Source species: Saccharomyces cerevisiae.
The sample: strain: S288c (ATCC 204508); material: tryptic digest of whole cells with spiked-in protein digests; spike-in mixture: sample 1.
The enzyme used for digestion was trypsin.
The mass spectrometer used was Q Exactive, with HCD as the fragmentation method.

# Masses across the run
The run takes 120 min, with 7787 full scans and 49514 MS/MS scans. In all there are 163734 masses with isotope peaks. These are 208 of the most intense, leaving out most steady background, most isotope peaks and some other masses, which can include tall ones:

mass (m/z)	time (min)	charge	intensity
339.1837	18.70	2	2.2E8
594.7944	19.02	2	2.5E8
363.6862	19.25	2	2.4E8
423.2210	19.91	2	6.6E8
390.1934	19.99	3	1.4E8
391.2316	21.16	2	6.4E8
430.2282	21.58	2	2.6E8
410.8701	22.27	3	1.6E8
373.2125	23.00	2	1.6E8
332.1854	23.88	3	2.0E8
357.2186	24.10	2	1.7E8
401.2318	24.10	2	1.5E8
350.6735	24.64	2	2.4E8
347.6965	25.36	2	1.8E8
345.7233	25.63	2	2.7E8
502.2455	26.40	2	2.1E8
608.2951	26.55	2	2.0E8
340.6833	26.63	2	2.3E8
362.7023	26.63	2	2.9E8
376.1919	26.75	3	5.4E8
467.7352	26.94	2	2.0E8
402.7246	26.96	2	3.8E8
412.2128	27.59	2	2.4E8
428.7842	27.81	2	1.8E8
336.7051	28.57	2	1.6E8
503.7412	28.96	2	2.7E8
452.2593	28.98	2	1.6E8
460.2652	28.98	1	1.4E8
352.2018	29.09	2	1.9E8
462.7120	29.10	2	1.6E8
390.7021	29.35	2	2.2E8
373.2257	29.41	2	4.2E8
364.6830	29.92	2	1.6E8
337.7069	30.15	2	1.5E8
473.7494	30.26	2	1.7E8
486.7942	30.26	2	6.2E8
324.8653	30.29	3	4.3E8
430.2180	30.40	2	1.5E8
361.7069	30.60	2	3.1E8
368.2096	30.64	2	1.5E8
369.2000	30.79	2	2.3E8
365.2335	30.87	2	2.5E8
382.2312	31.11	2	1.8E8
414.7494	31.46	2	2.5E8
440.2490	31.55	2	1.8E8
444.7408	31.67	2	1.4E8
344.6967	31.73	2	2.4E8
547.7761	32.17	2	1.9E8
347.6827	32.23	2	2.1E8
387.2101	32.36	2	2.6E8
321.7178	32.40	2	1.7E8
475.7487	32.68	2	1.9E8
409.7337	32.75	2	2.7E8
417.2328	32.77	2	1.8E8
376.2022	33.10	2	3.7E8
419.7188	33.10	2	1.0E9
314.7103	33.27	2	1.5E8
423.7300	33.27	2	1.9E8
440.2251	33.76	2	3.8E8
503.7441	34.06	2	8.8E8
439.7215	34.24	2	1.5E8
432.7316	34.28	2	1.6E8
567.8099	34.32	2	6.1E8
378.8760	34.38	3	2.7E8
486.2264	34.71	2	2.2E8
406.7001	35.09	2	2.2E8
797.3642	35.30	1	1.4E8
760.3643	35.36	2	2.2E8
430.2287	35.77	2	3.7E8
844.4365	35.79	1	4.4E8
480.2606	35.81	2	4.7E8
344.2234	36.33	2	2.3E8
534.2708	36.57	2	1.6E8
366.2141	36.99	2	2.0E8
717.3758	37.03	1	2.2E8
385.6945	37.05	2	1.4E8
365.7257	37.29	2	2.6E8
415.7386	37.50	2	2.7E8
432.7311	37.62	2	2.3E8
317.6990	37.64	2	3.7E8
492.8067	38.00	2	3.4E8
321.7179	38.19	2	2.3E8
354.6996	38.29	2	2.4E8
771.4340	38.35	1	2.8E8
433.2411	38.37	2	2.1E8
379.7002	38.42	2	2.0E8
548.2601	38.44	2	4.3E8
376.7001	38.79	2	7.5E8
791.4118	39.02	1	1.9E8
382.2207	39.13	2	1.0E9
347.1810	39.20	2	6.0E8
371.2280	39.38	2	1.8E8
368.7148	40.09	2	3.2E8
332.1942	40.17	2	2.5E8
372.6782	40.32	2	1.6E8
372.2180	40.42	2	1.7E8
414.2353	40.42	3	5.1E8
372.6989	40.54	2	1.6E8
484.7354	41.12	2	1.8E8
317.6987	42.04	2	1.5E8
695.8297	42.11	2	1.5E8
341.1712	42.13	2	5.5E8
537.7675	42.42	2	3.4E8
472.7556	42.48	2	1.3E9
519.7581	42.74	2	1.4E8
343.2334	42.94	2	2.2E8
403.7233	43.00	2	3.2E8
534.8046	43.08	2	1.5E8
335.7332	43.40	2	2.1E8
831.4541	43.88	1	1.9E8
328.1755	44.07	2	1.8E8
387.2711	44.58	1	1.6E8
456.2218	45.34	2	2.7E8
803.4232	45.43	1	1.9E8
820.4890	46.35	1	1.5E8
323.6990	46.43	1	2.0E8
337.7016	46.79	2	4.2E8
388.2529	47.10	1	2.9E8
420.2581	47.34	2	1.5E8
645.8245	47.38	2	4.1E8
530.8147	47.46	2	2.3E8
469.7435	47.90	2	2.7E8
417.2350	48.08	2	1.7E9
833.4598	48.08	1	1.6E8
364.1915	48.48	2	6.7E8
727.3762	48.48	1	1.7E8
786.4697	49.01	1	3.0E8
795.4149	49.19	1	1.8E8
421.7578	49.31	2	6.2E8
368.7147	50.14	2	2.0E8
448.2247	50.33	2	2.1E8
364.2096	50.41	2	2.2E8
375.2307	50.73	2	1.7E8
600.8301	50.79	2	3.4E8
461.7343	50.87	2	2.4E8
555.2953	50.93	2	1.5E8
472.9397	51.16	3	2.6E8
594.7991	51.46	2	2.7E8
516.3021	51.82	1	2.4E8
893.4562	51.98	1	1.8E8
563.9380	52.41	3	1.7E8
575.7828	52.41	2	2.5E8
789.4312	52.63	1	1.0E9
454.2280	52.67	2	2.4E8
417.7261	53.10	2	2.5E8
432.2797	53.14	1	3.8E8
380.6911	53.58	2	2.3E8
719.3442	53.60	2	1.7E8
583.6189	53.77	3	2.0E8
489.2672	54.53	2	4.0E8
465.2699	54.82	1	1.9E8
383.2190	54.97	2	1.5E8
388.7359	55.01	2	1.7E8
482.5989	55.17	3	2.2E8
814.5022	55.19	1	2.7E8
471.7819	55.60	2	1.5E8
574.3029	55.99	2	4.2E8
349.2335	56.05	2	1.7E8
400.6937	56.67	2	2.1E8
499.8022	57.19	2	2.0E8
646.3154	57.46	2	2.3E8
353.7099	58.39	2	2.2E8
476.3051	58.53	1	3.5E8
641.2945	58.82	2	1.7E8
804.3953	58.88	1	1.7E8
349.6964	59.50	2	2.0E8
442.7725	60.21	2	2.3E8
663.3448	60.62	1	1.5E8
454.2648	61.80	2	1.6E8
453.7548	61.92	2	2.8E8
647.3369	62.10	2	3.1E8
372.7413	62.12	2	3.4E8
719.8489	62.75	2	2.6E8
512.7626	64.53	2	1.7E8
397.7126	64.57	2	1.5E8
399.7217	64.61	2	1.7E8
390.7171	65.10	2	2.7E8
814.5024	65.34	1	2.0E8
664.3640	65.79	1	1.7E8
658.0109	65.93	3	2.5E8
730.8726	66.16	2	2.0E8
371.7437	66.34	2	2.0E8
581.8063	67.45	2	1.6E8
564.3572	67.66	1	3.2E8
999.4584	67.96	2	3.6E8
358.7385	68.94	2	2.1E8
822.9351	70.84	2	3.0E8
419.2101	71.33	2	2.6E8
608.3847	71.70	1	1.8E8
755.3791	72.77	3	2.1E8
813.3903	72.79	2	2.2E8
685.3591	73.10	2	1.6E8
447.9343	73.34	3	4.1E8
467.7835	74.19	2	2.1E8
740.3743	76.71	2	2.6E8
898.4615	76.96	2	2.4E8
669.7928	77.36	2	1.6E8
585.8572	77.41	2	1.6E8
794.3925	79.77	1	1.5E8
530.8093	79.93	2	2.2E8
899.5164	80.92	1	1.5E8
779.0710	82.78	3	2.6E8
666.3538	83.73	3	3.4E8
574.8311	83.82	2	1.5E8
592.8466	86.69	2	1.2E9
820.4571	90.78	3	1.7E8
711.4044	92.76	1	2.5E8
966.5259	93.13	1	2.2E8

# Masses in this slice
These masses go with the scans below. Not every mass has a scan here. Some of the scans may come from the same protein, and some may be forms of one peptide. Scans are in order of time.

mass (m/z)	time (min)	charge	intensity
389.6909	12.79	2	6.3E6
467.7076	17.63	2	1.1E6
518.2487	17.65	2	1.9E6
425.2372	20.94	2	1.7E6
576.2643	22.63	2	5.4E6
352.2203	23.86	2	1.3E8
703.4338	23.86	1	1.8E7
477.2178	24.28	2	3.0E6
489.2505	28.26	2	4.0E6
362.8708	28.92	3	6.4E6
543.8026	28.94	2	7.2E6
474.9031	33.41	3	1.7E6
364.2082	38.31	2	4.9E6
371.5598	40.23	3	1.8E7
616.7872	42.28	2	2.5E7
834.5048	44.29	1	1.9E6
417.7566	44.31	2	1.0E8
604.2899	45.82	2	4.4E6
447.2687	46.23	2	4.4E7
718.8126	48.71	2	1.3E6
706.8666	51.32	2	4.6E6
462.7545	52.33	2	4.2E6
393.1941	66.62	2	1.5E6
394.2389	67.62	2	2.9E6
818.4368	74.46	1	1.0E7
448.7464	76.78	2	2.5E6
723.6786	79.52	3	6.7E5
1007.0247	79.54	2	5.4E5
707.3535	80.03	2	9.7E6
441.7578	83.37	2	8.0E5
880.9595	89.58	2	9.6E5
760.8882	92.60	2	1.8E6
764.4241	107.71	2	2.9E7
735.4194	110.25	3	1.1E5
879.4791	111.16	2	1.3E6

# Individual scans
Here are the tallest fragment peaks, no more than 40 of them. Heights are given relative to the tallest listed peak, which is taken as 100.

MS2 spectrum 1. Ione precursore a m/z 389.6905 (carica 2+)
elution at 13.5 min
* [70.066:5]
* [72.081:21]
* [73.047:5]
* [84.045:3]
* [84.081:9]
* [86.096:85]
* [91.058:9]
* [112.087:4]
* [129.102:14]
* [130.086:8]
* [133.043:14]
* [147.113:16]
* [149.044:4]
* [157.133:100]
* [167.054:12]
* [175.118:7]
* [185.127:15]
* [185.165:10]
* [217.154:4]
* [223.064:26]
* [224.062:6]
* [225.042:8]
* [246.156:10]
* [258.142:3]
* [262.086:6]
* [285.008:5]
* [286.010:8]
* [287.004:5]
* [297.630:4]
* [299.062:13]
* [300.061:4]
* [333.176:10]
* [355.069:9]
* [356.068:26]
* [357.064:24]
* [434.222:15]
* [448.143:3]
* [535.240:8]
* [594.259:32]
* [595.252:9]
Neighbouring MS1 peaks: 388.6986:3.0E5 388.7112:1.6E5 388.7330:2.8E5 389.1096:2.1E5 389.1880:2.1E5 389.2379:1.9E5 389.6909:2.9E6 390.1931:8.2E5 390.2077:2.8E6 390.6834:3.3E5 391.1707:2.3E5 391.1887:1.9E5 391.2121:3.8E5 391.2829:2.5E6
Top hit: ALC[+57.0215]TGEK, 98%
Explained peaks:
y1: 147.113
y3: 333.176
y4: 434.222
y5: 594.259
y5++: 297.630
b2: 185.127
y1-H2O: 129.102
y1-NH3: 130.086
y2-H2O: 258.142
a2: 157.133
int C[+57.0215]T: 262.086
immonium E-H2O: 84.045
immonium K-NH3: 84.081
immonium L/I: 86.096
immonium C(cam): 133.043

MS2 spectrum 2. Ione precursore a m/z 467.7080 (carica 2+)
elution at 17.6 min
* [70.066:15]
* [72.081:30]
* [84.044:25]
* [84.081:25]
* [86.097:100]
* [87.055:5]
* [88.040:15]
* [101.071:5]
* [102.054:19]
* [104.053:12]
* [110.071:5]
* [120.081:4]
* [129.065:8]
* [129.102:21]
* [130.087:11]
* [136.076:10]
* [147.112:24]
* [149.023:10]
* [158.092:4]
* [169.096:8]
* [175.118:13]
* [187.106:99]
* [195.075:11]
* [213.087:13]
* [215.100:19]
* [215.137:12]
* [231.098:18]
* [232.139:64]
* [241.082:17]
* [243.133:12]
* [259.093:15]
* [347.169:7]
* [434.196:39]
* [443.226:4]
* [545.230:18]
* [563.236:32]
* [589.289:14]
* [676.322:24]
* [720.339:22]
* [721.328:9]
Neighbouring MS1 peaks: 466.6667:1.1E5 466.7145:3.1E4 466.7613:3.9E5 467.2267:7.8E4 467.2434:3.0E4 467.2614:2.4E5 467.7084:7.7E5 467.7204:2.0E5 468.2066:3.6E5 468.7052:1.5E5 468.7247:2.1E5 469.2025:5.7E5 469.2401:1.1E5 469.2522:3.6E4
Top hit: EELESDGR, 99%
Explained peaks:
y1: 175.118
y2: 232.139
y3: 347.169
y4: 434.196
y5: 563.236
y6: 676.322
b2: 259.093
y1-NH3: 158.092
y5-H2O: 545.230
b2-H2O: 241.082
a1: 102.054
a2: 231.098
int EL-CO: 215.137
int EL: 243.133
immonium E-H2O: 84.044
immonium L/I: 86.097
immonium D: 88.040

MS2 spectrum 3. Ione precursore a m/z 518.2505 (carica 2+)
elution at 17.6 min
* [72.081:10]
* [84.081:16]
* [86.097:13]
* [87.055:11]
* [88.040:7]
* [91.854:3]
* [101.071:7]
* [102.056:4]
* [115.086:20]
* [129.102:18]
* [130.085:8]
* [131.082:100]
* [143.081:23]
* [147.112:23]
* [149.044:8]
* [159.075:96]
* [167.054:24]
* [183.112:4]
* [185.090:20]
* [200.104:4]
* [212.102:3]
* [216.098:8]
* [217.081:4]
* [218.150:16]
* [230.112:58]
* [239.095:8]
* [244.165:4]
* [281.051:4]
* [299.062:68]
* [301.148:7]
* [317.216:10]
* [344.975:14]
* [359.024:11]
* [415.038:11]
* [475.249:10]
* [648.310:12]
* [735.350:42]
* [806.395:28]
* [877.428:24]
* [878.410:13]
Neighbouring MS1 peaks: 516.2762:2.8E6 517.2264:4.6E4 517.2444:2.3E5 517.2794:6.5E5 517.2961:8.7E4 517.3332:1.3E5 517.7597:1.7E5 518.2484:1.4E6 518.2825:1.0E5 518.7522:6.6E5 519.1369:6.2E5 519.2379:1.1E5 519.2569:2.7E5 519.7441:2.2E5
Top hit: SAAASESDVAK, 99%
Explained peaks:
y1: 147.112
y2: 218.150
y3: 317.216
y6: 648.310
y7: 735.350
y8: 806.395
y9: 877.428
b2: 159.075
b3: 230.112
b4: 301.148
y1-H2O: 129.102
y1-NH3: 130.085
b3-H2O: 212.102
a2: 131.082
int AA-CO: 115.086
int AA: 143.081
int SE: 217.081
immonium V: 72.081
immonium K-NH3: 84.081
immonium D: 88.040
immonium E: 102.056

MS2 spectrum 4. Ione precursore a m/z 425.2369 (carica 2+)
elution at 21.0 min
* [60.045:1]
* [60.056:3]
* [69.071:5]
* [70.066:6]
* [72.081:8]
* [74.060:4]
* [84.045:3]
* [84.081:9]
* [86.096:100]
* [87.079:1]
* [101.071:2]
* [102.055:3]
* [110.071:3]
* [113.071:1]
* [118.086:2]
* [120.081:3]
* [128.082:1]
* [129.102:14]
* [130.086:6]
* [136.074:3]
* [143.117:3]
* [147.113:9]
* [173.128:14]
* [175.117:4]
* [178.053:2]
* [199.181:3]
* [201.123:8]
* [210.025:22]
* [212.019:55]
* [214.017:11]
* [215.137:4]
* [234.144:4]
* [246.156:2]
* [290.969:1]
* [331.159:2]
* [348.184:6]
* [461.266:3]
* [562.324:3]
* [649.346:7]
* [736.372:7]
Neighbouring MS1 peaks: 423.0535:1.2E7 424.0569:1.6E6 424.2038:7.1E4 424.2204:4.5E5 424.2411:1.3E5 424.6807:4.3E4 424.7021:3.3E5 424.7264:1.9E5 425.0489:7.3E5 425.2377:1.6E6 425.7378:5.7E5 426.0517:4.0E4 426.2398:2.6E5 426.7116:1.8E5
Top hit: ISSTLNSK, 99%
Explained peaks:
y1: 147.113
y2: 234.144
y3: 348.184
y4: 461.266
y5: 562.324
y6: 649.346
y7: 736.372
b2: 201.123
y1-H2O: 129.102
y1-NH3: 130.086
y3-NH3: 331.159
a2: 173.128
int TL: 215.137
immonium S: 60.045
immonium T: 74.060
immonium K-NH3: 84.081
immonium L/I: 86.096

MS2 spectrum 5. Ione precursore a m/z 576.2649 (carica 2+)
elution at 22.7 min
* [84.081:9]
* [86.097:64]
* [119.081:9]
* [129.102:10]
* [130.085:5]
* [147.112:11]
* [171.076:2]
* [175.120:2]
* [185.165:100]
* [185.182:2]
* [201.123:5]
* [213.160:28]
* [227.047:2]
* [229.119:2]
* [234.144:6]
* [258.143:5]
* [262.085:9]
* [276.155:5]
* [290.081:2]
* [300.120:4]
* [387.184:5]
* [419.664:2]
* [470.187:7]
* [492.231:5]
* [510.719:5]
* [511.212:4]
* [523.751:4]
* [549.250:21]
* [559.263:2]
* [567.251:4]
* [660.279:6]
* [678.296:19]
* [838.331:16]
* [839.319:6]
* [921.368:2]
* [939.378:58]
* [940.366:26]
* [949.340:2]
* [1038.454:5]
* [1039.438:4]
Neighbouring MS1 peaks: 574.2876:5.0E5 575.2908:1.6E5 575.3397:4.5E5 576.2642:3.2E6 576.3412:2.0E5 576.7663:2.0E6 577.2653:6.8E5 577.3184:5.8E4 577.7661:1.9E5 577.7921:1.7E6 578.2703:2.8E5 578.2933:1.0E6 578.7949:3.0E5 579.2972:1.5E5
Top hit: LVTC[+57.0215]EGSEEK, 99%
Explained peaks:
y1: 147.112
y2: 276.155
y4: 492.231
y5: 549.250
y6: 678.296
y7: 838.331
y7++: 419.664
y8: 939.378
y8++: 470.187
y9: 1038.454
b2: 213.160
y1-H2O: 129.102
y1-NH3: 130.085
y2-H2O: 258.143
y3-H2O: 387.184
y6-H2O: 660.279
y8-H2O: 921.368
y9-H2O++: 510.719
y9-NH3++: 511.212
a2: 185.165
parent-H2O++: 567.251
int VT: 201.123
int TC[+57.0215]: 262.085
int C[+57.0215]E: 290.081
immonium K-NH3: 84.081
immonium L/I: 86.097

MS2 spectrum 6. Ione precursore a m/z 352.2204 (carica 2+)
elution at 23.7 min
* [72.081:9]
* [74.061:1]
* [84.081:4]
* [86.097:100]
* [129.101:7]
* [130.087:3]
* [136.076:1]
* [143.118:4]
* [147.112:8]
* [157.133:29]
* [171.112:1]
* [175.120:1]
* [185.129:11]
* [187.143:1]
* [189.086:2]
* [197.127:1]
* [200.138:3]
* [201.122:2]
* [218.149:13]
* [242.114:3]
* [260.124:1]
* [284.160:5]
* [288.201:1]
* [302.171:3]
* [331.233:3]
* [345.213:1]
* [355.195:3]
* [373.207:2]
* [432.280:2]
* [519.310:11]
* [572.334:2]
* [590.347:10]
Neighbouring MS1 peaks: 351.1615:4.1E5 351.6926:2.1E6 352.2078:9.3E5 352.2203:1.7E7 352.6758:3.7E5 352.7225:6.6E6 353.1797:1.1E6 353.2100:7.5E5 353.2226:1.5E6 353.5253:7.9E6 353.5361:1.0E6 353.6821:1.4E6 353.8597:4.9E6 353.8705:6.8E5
Top hit: LASTIAK, 99%
Explained peaks:
y1: 147.112
y2: 218.149
y3: 331.233
y4: 432.280
y5: 519.310
y6: 590.347
b2: 185.129
b4: 373.207
y1-H2O: 129.101
y1-NH3: 130.087
y2-H2O: 200.138
y2-NH3: 201.122
y6-H2O: 572.334
b4-H2O: 355.195
a2: 157.133
a4: 345.213
int ST: 189.086
int AST-H2O: 242.114
int AST: 260.124
int STI-H2O: 284.160
int STI: 302.171
immonium T: 74.061
immonium K-NH3: 84.081
immonium L/I: 86.097

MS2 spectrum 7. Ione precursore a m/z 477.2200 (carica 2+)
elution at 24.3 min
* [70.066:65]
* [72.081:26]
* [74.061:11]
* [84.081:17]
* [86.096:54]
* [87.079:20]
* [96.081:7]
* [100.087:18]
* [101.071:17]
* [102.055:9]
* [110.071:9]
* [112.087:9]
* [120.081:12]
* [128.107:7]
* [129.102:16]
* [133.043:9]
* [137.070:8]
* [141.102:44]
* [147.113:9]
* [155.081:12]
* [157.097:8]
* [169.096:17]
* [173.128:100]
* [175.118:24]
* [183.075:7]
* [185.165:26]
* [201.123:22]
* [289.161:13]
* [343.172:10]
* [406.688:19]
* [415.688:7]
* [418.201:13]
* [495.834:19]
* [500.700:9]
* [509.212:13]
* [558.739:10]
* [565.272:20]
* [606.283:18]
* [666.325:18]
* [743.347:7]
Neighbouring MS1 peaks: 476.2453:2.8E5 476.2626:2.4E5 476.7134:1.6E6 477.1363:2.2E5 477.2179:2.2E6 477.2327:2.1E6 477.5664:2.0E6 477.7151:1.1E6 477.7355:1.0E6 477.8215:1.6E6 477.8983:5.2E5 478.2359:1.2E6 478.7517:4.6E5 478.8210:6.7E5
Top hit: ELEFMER, 60%; alternatively other, 40%
Explained peaks:
y1: 175.118
a1: 102.055
immonium L/I: 86.096
immonium R-NH3: 112.087
immonium F: 120.081

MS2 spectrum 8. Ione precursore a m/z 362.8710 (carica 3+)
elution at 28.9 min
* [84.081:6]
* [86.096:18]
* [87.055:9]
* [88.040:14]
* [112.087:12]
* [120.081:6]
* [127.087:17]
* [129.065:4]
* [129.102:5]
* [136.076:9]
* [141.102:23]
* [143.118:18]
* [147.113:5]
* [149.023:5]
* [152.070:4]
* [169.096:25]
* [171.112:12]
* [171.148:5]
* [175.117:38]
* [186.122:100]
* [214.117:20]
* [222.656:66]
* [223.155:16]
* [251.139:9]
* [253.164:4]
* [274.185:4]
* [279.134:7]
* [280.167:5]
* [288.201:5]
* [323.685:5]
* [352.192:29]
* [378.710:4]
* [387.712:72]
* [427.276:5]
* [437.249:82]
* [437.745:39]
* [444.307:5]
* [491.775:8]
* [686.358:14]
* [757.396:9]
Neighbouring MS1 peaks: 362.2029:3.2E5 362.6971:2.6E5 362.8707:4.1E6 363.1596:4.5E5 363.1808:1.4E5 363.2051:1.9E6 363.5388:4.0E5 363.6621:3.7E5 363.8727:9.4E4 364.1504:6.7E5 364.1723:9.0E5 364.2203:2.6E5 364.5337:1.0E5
Top hit: NVVAGSDLRR, 99%
Explained peaks:
y1: 175.117
y3: 444.307
y3++: 222.656
y4++: 280.167
y5++: 323.685
y6++: 352.192
y7++: 387.712
y8++: 437.249
b2: 214.117
y3-NH3: 427.276
y6-NH3: 686.358
y7-NH3: 757.396
y7-H2O++: 378.710
a1: 87.055
a2: 186.122
int AG: 129.065
int VA-CO: 143.118
int VA: 171.112
immonium L/I: 86.096
immonium D: 88.040
immonium R-NH3: 112.087
y3++ iso1: 223.155

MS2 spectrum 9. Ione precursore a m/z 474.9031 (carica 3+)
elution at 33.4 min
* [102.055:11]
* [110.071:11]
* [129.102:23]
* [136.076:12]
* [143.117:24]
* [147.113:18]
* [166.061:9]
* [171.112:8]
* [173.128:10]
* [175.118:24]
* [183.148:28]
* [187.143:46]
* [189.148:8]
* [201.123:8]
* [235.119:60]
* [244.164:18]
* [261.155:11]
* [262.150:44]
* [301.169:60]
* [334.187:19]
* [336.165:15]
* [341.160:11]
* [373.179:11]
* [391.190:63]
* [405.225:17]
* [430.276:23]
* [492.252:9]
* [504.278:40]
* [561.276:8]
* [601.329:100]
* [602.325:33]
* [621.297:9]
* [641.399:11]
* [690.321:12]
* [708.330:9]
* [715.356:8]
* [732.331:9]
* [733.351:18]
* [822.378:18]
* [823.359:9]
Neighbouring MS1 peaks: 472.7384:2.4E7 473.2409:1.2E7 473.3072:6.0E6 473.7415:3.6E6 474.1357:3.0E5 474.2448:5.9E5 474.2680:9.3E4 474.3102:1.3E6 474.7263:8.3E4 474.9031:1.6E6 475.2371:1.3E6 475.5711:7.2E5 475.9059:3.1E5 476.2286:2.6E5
Top hit: PHVASESNPIESR, 99%
Explained peaks:
y1: 175.118
y2: 262.150
y3: 391.190
y4: 504.278
y5: 601.329
y5++: 301.169
b2: 235.119
b3: 334.187
b4: 405.225
b5: 492.252
b6: 621.297
b7: 708.330
b8: 822.378
y3-H2O: 373.179
b7-H2O: 690.321
int VA-CO: 143.117
int VA: 171.112
immonium E: 102.055
immonium H: 110.071

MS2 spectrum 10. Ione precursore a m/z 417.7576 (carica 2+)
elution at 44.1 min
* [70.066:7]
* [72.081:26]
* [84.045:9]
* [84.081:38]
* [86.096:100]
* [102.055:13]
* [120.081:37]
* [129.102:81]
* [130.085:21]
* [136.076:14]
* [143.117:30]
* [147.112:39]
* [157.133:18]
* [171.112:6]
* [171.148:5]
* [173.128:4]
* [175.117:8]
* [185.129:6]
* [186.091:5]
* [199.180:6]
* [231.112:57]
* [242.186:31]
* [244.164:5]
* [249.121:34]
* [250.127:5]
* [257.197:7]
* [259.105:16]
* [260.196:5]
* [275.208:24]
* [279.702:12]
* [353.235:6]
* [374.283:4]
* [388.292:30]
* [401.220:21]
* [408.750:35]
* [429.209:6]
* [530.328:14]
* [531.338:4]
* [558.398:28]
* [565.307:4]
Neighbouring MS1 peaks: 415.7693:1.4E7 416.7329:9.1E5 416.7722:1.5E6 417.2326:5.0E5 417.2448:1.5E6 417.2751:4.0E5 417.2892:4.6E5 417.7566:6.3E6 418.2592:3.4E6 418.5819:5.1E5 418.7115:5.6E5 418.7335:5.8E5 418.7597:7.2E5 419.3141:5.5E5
Top hit: EFGILKK, 99%
Explained peaks:
y1: 147.112
y2: 275.208
y3: 388.292
y5: 558.398
y5++: 279.702
y6++: 353.235
y1-H2O: 129.102
y1-NH3: 130.085
y2-H2O: 257.197
b2-H2O: 259.105
b4-H2O: 429.209
a1: 102.055
a2: 249.121
parent-H2O++: 408.750
int GI-CO: 143.117
int GI: 171.112
int LK: 242.186
immonium E-H2O: 84.045
immonium K-NH3: 84.081
immonium L/I: 86.096
immonium F: 120.081

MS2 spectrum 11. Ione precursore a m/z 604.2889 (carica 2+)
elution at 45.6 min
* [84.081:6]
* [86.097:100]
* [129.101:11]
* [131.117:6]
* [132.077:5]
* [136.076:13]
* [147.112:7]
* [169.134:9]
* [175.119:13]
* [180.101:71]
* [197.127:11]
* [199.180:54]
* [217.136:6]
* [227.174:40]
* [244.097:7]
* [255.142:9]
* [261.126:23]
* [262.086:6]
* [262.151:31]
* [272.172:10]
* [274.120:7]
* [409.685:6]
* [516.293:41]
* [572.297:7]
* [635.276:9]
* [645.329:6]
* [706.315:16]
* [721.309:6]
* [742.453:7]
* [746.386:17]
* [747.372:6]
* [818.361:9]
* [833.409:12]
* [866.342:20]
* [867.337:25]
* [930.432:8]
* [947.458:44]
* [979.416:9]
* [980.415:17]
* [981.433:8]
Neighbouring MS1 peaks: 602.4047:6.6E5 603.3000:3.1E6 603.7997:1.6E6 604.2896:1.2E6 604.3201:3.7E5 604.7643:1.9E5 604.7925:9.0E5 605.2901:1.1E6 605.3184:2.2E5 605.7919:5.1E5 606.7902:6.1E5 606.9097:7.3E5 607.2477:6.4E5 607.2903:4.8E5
Top hit: LM[+15.9949]NSTEPFPR, 99%
Explained peaks:
y1: 175.119
y2: 272.172
y4: 516.293
y5: 645.329
y6: 746.386
y7: 833.409
y8: 947.458
b2: 261.126
y2-NH3: 255.142
y8-NH3: 930.432
b2-CH4SO: 197.127
parent-CH4SO++: 572.297
immonium L/I: 86.097

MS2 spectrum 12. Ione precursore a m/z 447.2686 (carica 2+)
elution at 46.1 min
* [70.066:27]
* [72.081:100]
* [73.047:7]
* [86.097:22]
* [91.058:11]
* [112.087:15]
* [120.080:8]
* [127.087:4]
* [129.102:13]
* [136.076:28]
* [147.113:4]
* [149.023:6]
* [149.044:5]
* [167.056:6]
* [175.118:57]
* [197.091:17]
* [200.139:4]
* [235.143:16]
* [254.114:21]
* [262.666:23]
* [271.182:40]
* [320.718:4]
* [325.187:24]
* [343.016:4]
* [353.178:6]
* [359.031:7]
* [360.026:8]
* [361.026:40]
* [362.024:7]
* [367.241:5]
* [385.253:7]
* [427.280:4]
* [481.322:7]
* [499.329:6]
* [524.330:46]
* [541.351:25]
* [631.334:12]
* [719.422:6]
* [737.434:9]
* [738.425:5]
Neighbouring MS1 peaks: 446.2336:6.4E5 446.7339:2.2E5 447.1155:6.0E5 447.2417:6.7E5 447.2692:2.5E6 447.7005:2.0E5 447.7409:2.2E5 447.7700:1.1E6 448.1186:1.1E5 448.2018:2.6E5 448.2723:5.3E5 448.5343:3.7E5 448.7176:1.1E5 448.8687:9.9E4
Top hit: none found

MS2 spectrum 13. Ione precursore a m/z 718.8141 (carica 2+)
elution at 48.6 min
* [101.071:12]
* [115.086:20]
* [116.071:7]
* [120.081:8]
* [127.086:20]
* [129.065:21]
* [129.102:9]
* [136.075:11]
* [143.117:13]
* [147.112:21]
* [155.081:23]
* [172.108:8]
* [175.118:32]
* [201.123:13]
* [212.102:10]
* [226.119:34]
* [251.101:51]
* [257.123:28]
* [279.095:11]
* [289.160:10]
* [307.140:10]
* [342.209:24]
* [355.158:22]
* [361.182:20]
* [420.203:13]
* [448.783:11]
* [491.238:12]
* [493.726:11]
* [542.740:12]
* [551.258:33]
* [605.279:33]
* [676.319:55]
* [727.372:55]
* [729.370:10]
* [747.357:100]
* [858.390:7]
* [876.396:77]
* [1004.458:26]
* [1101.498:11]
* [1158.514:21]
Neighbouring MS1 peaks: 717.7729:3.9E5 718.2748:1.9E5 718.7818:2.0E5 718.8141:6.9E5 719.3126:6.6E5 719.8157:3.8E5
Top hit: DYGPQEAANAMNR, 99%
Explained peaks:
y1: 175.118
y2: 289.160
y3: 420.203
y4: 491.238
y5: 605.279
y6: 676.319
y7: 747.357
y8: 876.396
y9: 1004.458
y10: 1101.498
y10++: 551.258
y11: 1158.514
b2: 279.095
y8-H2O: 858.390
y9-H2O++: 493.726
y10-NH3++: 542.740
a2: 251.101
int GP-CO: 127.086
int GP: 155.081
int PQ: 226.119
int AAN: 257.123
int PQE: 355.158
immonium Q: 101.071
immonium Y: 136.075

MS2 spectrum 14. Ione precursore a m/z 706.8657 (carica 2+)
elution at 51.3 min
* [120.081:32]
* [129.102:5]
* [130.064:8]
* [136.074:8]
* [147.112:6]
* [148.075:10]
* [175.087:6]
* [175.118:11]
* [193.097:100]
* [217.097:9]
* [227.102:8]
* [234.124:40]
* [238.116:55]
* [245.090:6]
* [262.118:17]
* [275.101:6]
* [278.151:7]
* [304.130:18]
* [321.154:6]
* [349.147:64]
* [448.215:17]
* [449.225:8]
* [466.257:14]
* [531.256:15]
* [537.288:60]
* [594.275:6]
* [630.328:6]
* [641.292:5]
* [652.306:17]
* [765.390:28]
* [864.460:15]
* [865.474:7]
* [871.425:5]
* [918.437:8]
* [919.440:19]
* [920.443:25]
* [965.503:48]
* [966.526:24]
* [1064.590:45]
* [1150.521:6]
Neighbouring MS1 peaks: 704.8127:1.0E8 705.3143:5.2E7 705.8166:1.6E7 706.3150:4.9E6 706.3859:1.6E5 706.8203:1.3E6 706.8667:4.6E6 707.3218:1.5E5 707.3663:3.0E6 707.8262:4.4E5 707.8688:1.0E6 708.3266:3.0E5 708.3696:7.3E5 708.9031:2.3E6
Top hit: unidentified

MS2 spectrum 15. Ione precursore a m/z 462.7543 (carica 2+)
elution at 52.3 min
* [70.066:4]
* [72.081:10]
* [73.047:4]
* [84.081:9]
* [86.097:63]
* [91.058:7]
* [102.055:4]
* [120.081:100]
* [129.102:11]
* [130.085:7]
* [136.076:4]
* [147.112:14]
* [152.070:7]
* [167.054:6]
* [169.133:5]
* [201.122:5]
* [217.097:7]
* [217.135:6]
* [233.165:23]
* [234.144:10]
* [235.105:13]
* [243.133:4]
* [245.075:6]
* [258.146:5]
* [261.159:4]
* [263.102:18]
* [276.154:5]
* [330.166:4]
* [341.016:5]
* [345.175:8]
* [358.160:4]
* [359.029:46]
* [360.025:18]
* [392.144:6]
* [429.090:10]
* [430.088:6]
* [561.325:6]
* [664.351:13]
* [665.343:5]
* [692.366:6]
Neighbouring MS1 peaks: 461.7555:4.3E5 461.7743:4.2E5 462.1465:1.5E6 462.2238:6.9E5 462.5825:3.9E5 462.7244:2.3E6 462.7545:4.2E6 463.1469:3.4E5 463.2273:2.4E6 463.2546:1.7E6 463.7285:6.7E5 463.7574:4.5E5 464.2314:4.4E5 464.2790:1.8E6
Top hit: LFTSLESK, 90%
Explained peaks:
y1: 147.112
y2: 234.144
y6: 664.351
b2: 261.159
y1-H2O: 129.102
y1-NH3: 130.085
y3-H2O: 345.175
a2: 233.165
int SL: 201.122
int LE: 243.133
int SLE: 330.166
immonium K-NH3: 84.081
immonium L/I: 86.097
immonium E: 102.055
immonium F: 120.081

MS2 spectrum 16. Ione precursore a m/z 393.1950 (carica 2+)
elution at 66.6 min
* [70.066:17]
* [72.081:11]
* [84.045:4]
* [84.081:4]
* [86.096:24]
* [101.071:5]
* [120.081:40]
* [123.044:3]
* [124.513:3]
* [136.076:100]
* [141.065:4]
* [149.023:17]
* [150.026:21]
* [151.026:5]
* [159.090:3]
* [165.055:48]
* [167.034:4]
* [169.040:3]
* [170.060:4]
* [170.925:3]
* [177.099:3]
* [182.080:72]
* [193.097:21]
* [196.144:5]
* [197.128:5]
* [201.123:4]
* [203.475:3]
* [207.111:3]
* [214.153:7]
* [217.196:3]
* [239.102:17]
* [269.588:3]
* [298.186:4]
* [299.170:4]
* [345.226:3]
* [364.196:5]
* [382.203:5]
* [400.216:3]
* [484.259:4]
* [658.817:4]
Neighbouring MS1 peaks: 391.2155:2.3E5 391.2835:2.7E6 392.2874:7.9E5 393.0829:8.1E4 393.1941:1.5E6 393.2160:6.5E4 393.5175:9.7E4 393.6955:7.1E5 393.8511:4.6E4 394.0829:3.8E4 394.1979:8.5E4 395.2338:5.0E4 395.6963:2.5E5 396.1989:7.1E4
Top hit: QLASFGY, 85%; alternatively other, 15%
Explained peaks:
y1: 182.080
y2: 239.102
b4: 400.216
b4-H2O: 382.203
a1: 101.071
a2: 214.153
immonium Q-NH3: 84.045
immonium L/I: 86.096
immonium F: 120.081
immonium Y: 136.076

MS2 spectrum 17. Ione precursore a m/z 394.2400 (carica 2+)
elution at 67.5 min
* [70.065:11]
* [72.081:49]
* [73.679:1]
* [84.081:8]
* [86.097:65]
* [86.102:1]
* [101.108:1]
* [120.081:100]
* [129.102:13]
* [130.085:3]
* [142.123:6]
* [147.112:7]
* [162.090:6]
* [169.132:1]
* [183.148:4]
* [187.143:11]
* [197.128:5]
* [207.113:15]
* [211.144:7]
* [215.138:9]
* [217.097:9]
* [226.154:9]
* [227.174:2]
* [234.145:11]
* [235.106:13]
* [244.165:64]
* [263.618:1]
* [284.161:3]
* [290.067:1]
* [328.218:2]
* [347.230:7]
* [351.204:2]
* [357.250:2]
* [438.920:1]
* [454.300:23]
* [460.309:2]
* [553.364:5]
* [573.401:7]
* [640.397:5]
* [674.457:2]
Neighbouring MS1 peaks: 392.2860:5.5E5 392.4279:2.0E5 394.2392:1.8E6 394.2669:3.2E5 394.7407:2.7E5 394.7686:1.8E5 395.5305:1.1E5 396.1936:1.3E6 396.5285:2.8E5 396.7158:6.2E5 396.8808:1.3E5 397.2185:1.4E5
Top hit: FSVPLPK, 99%
Explained peaks:
y1: 147.112
y2: 244.165
y3: 357.250
y4: 454.300
y5: 553.364
y6: 640.397
b2: 235.106
y1-H2O: 129.102
y1-NH3: 130.085
y2-H2O: 226.154
b2-H2O: 217.097
a2: 207.113
int VP-CO: 169.132
int PL-CO: 183.148
int VP: 197.128
int PL: 211.144
int SVP: 284.161
immonium P: 70.065
immonium V: 72.081
immonium K-NH3: 84.081
immonium L/I: 86.097
immonium K: 101.108
immonium F: 120.081

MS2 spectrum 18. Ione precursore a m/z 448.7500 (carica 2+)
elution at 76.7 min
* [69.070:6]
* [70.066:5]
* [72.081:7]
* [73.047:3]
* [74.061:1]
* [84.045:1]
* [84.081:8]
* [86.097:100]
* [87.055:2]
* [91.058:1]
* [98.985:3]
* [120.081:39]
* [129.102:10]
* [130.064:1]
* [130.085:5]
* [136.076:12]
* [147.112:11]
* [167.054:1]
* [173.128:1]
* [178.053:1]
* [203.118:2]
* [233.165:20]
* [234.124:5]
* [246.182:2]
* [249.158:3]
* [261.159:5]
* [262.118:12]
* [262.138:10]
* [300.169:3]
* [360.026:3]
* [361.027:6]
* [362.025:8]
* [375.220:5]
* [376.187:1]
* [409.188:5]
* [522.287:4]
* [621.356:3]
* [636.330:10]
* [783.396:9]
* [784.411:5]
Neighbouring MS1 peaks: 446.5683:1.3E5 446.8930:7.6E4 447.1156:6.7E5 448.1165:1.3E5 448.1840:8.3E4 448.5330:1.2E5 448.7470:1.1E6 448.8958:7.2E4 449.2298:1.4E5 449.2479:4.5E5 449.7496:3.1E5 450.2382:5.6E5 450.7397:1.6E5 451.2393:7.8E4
Top hit: IFNFLDK, 90%
Explained peaks:
y1: 147.112
y2: 262.138
y3: 375.220
y4: 522.287
y5: 636.330
y6: 783.396
b2: 261.159
y1-H2O: 129.102
y1-NH3: 130.085
a2: 233.165
int FN-CO: 234.124
int FN: 262.118
int FLD: 376.187
immonium K-NH3: 84.081
immonium L/I: 86.097
immonium N: 87.055
immonium F: 120.081

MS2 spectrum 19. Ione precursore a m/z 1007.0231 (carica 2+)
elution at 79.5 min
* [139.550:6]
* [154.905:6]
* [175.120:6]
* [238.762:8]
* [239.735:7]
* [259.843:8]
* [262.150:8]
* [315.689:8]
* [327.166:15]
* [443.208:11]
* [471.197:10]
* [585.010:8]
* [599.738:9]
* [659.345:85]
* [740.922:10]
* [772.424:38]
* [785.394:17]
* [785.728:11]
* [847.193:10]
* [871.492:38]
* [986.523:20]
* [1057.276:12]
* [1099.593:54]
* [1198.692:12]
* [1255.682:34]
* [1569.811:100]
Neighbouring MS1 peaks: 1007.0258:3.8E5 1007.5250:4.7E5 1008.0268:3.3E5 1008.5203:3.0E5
Top hit: VTATAPGC[+57.0215]GVIDVLPNSVSR, 99%
Explained peaks:
y1: 175.120
y2: 262.150
y6: 659.345
y7: 772.424
y8: 871.492
y9: 986.523
y10: 1099.593
y11: 1198.692
y12: 1255.682
y15: 1569.811
y15++: 785.394
int TAPG: 327.166
int PGC[+57.0215]GV: 471.197

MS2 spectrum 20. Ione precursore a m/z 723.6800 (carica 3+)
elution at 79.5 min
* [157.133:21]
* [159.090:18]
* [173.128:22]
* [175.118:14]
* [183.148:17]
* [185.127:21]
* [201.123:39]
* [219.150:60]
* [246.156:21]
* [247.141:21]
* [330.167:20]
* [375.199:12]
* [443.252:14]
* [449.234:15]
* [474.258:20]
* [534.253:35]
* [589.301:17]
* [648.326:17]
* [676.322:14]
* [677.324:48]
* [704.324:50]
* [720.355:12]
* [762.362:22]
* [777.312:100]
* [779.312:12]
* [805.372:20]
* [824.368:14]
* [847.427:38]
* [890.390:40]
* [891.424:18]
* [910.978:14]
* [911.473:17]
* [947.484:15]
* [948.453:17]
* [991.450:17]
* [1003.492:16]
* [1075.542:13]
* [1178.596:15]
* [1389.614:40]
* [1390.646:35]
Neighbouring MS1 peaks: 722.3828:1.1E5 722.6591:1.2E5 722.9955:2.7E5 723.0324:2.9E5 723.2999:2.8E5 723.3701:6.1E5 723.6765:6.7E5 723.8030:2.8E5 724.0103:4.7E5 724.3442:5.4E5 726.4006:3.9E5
Top hit: FVFEKEPVSDWTDDVEAR, 99%
Explained peaks:
y1: 175.118
y2: 246.156
y3: 375.199
y4: 474.258
y5: 589.301
y6: 704.324
y7: 805.372
y8: 991.450
y12: 1389.614
b2: 247.141
b10: 1178.596
a2: 219.150
int FEKE: 534.253
immonium W: 159.090

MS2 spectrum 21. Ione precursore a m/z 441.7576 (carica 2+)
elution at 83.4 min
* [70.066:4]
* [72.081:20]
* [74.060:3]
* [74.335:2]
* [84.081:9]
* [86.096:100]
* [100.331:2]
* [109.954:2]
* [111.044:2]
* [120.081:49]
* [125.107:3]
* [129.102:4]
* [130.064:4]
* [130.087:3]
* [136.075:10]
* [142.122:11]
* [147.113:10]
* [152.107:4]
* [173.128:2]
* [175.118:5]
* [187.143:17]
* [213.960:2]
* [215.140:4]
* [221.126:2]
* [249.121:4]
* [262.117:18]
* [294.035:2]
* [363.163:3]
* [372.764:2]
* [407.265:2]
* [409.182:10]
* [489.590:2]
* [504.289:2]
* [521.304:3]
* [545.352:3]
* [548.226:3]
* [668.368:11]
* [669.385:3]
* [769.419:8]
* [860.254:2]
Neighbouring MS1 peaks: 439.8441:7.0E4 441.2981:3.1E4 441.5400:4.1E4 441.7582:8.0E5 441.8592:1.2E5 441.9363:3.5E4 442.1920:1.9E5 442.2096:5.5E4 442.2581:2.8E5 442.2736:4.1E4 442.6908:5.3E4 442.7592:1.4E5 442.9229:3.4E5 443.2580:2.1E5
Top hit: LTFNFLK, 98%
Explained peaks:
y1: 147.113
y3: 407.265
y4: 521.304
y5: 668.368
y6: 769.419
b2: 215.140
y1-H2O: 129.102
y1-NH3: 130.087
y4-NH3: 504.289
a2: 187.143
int TF-CO: 221.126
int TF: 249.121
int FN: 262.117
int TFN: 363.163
immonium T: 74.060
immonium K-NH3: 84.081
immonium L/I: 86.096
immonium F: 120.081

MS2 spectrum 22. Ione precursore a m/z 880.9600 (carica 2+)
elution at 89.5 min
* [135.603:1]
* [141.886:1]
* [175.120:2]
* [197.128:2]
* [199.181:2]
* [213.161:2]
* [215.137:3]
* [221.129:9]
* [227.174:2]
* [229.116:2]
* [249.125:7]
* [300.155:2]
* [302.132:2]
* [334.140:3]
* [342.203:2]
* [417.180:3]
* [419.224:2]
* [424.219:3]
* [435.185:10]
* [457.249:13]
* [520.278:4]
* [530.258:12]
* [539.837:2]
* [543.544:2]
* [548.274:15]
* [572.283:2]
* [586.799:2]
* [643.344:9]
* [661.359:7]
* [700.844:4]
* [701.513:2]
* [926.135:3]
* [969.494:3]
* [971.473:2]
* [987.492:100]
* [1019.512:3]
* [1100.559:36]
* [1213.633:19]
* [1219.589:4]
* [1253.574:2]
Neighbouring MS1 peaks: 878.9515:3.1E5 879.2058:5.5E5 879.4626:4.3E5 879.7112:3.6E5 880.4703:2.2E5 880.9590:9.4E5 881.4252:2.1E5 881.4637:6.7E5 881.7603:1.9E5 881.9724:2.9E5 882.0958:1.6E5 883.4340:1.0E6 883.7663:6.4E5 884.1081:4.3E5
Top hit: TFADLIIPSTNENLGR, 90%
Explained peaks:
y1: 175.120
y9: 987.492
b2: 249.125
b4: 435.185
b5: 548.274
b6: 661.359
b4-H2O: 417.180
b5-H2O: 530.258
b6-H2O: 643.344
a2: 221.129
a5: 520.278
int ADL: 300.155
int FAD: 334.140
int DLI: 342.203

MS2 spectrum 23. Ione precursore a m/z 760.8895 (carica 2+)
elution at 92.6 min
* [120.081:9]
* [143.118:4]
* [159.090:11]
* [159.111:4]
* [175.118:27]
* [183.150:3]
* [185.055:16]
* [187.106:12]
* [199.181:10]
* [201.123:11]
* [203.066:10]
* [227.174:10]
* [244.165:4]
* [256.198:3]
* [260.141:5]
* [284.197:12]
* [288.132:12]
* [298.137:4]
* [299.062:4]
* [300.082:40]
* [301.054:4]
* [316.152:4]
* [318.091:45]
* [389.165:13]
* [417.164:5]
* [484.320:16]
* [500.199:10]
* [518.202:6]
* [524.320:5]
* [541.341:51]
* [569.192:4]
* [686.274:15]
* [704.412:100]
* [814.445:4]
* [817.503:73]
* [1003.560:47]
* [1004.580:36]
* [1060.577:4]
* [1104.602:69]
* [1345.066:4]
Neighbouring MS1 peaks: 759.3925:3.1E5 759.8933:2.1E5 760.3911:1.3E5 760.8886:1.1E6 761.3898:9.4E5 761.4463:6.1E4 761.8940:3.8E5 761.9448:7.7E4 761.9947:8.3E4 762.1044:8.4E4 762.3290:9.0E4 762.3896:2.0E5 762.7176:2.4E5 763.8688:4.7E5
Top hit: DSDVTWLYGPIVR, 99%
Explained peaks:
y1: 175.118
y4: 484.320
y5: 541.341
y6: 704.412
y7: 817.503
y8: 1003.560
y9: 1104.602
b2: 203.066
b3: 318.091
b4: 417.164
b5: 518.202
y5-NH3: 524.320
b2-H2O: 185.055
b3-H2O: 300.082
b5-H2O: 500.199
b6-H2O: 686.274
a4: 389.165
int VT: 201.123
int TW: 288.132
immonium W: 159.090

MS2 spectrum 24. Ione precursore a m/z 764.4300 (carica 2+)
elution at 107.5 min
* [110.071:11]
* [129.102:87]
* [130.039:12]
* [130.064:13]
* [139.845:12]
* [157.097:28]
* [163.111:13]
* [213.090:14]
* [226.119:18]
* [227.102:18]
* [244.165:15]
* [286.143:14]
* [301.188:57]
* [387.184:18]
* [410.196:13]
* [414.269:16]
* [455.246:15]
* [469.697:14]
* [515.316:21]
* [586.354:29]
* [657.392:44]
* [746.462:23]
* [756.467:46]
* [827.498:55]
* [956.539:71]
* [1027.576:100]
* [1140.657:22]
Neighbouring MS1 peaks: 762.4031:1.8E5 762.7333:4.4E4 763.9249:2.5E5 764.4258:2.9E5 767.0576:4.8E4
Top hit: no peptide assigned

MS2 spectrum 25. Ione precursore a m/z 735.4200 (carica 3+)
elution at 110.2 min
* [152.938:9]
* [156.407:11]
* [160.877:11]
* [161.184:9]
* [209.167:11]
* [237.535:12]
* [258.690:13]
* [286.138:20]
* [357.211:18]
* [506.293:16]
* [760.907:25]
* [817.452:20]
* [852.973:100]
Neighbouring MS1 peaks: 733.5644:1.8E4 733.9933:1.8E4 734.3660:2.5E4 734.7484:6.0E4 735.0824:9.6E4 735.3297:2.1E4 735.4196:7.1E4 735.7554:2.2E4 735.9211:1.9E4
Top hit: LGDVIAILNPEVLPWRPSGR with an M+2 precursor, 60%; alternatively other, 40%
Explained peaks:
y13++: 760.907
y14++: 817.452
y15++: 852.973
b3: 286.138

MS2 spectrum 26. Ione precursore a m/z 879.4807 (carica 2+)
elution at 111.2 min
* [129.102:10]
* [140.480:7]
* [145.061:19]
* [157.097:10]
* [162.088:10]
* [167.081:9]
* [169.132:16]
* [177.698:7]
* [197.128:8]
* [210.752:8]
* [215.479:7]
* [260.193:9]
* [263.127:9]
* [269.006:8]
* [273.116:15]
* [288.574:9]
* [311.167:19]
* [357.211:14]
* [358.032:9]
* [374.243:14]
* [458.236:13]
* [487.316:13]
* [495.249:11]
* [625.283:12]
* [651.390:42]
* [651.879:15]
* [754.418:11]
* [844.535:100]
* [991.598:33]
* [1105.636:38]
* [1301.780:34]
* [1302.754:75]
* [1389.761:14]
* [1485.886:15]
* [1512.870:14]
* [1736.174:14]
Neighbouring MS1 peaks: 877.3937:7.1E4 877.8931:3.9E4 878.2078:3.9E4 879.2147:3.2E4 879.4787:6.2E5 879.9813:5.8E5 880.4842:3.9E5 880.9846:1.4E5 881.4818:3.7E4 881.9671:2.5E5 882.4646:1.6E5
Top hit: SGQPSPVNFPFLLNLK, 99%
Explained peaks:
y2: 260.193
y3: 374.243
y4: 487.316
y7: 844.535
y8: 991.598
y9: 1105.636
y11: 1301.780
y11++: 651.390
b2: 145.061
b3: 273.116
y1-H2O: 129.102
y3-NH3: 357.211
int PV: 197.128
int PVNF: 458.236

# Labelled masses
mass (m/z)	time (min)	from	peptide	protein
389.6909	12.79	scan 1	ALC[+57.0215]TGEK	CPR1 (or a close relative)
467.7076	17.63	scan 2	EELESDGR	SRP54
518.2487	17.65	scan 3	SAAASESDVAK	RPL16B
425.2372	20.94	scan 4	ISSTLNSK	PAT1
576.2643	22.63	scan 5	LVTC[+57.0215]EGSEEK	SRP54
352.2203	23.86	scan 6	LASTIAK	RPL16B
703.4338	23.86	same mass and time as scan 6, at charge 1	LASTIAK	RPL16B
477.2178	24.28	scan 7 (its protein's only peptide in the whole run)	ELEFMER (uncertain)	MCM10, if the peptide is right (rests on one peptide)
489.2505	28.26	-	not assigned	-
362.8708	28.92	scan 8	NVVAGSDLRR	CDC19
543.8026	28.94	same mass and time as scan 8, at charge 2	NVVAGSDLRR	CDC19
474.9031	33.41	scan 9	PHVASESNPIESR	COX15
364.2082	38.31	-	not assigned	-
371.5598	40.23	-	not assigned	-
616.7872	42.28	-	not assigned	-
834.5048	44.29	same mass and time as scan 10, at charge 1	EFGILKK	CDC19
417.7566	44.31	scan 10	EFGILKK	CDC19
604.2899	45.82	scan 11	LM[+15.9949]NSTEPFPR	TAL1
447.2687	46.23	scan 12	not assigned	-
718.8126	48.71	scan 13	DYGPQEAANAMNR	RPO31
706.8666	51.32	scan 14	not assigned	-
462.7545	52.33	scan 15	LFTSLESK	PAT1
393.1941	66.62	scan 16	QLASFGY	RPL16B
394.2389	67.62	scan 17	FSVPLPK	NSA2
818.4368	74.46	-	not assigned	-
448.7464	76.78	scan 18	IFNFLDK	PAT1
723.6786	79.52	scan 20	FVFEKEPVSDWTDDVEAR	CDC19
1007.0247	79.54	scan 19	VTATAPGC[+57.0215]GVIDVLPNSVSR	STT4
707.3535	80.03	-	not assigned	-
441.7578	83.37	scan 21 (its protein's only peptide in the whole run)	LTFNFLK	YKL075C (rests on one peptide)
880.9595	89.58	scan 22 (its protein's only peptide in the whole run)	TFADLIIPSTNENLGR	DAS2 (rests on one peptide)
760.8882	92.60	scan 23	DSDVTWLYGPIVR	REG1
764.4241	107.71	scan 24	not assigned	-
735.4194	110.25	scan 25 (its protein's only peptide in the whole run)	LGDVIAILNPEVLPWRPSGR with an M+2 precursor (uncertain)	MCM10, if the peptide is right (rests on one peptide)
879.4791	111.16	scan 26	SGQPSPVNFPFLLNLK	OCA1

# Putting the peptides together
- Scans 2 and 5: 2 peptides of Signal recognition particle subunit SRP54 (SRP54, P20424). These scans cover residues 91-100 and 393-400 of its 541 residues.
- Scans 3, 6 and 16: 3 peptides of Large ribosomal subunit protein uL13B (RPL16B, P26785). These scans cover residues 18-24 and 181-198 of its 198 residues.
- Scans 4, 15 and 18: 3 peptides of Deadenylation-dependent mRNA-decapping factor PAT1 (PAT1, P25644). These scans cover residues 395-402, 539-545 and 669-676 of its 796 residues.
- Scans 8, 10 and 20: 3 peptides of Pyruvate kinase 1 (CDC19, P00549). These scans cover residues 11-20, 442-459 and 469-475 of its 500 residues.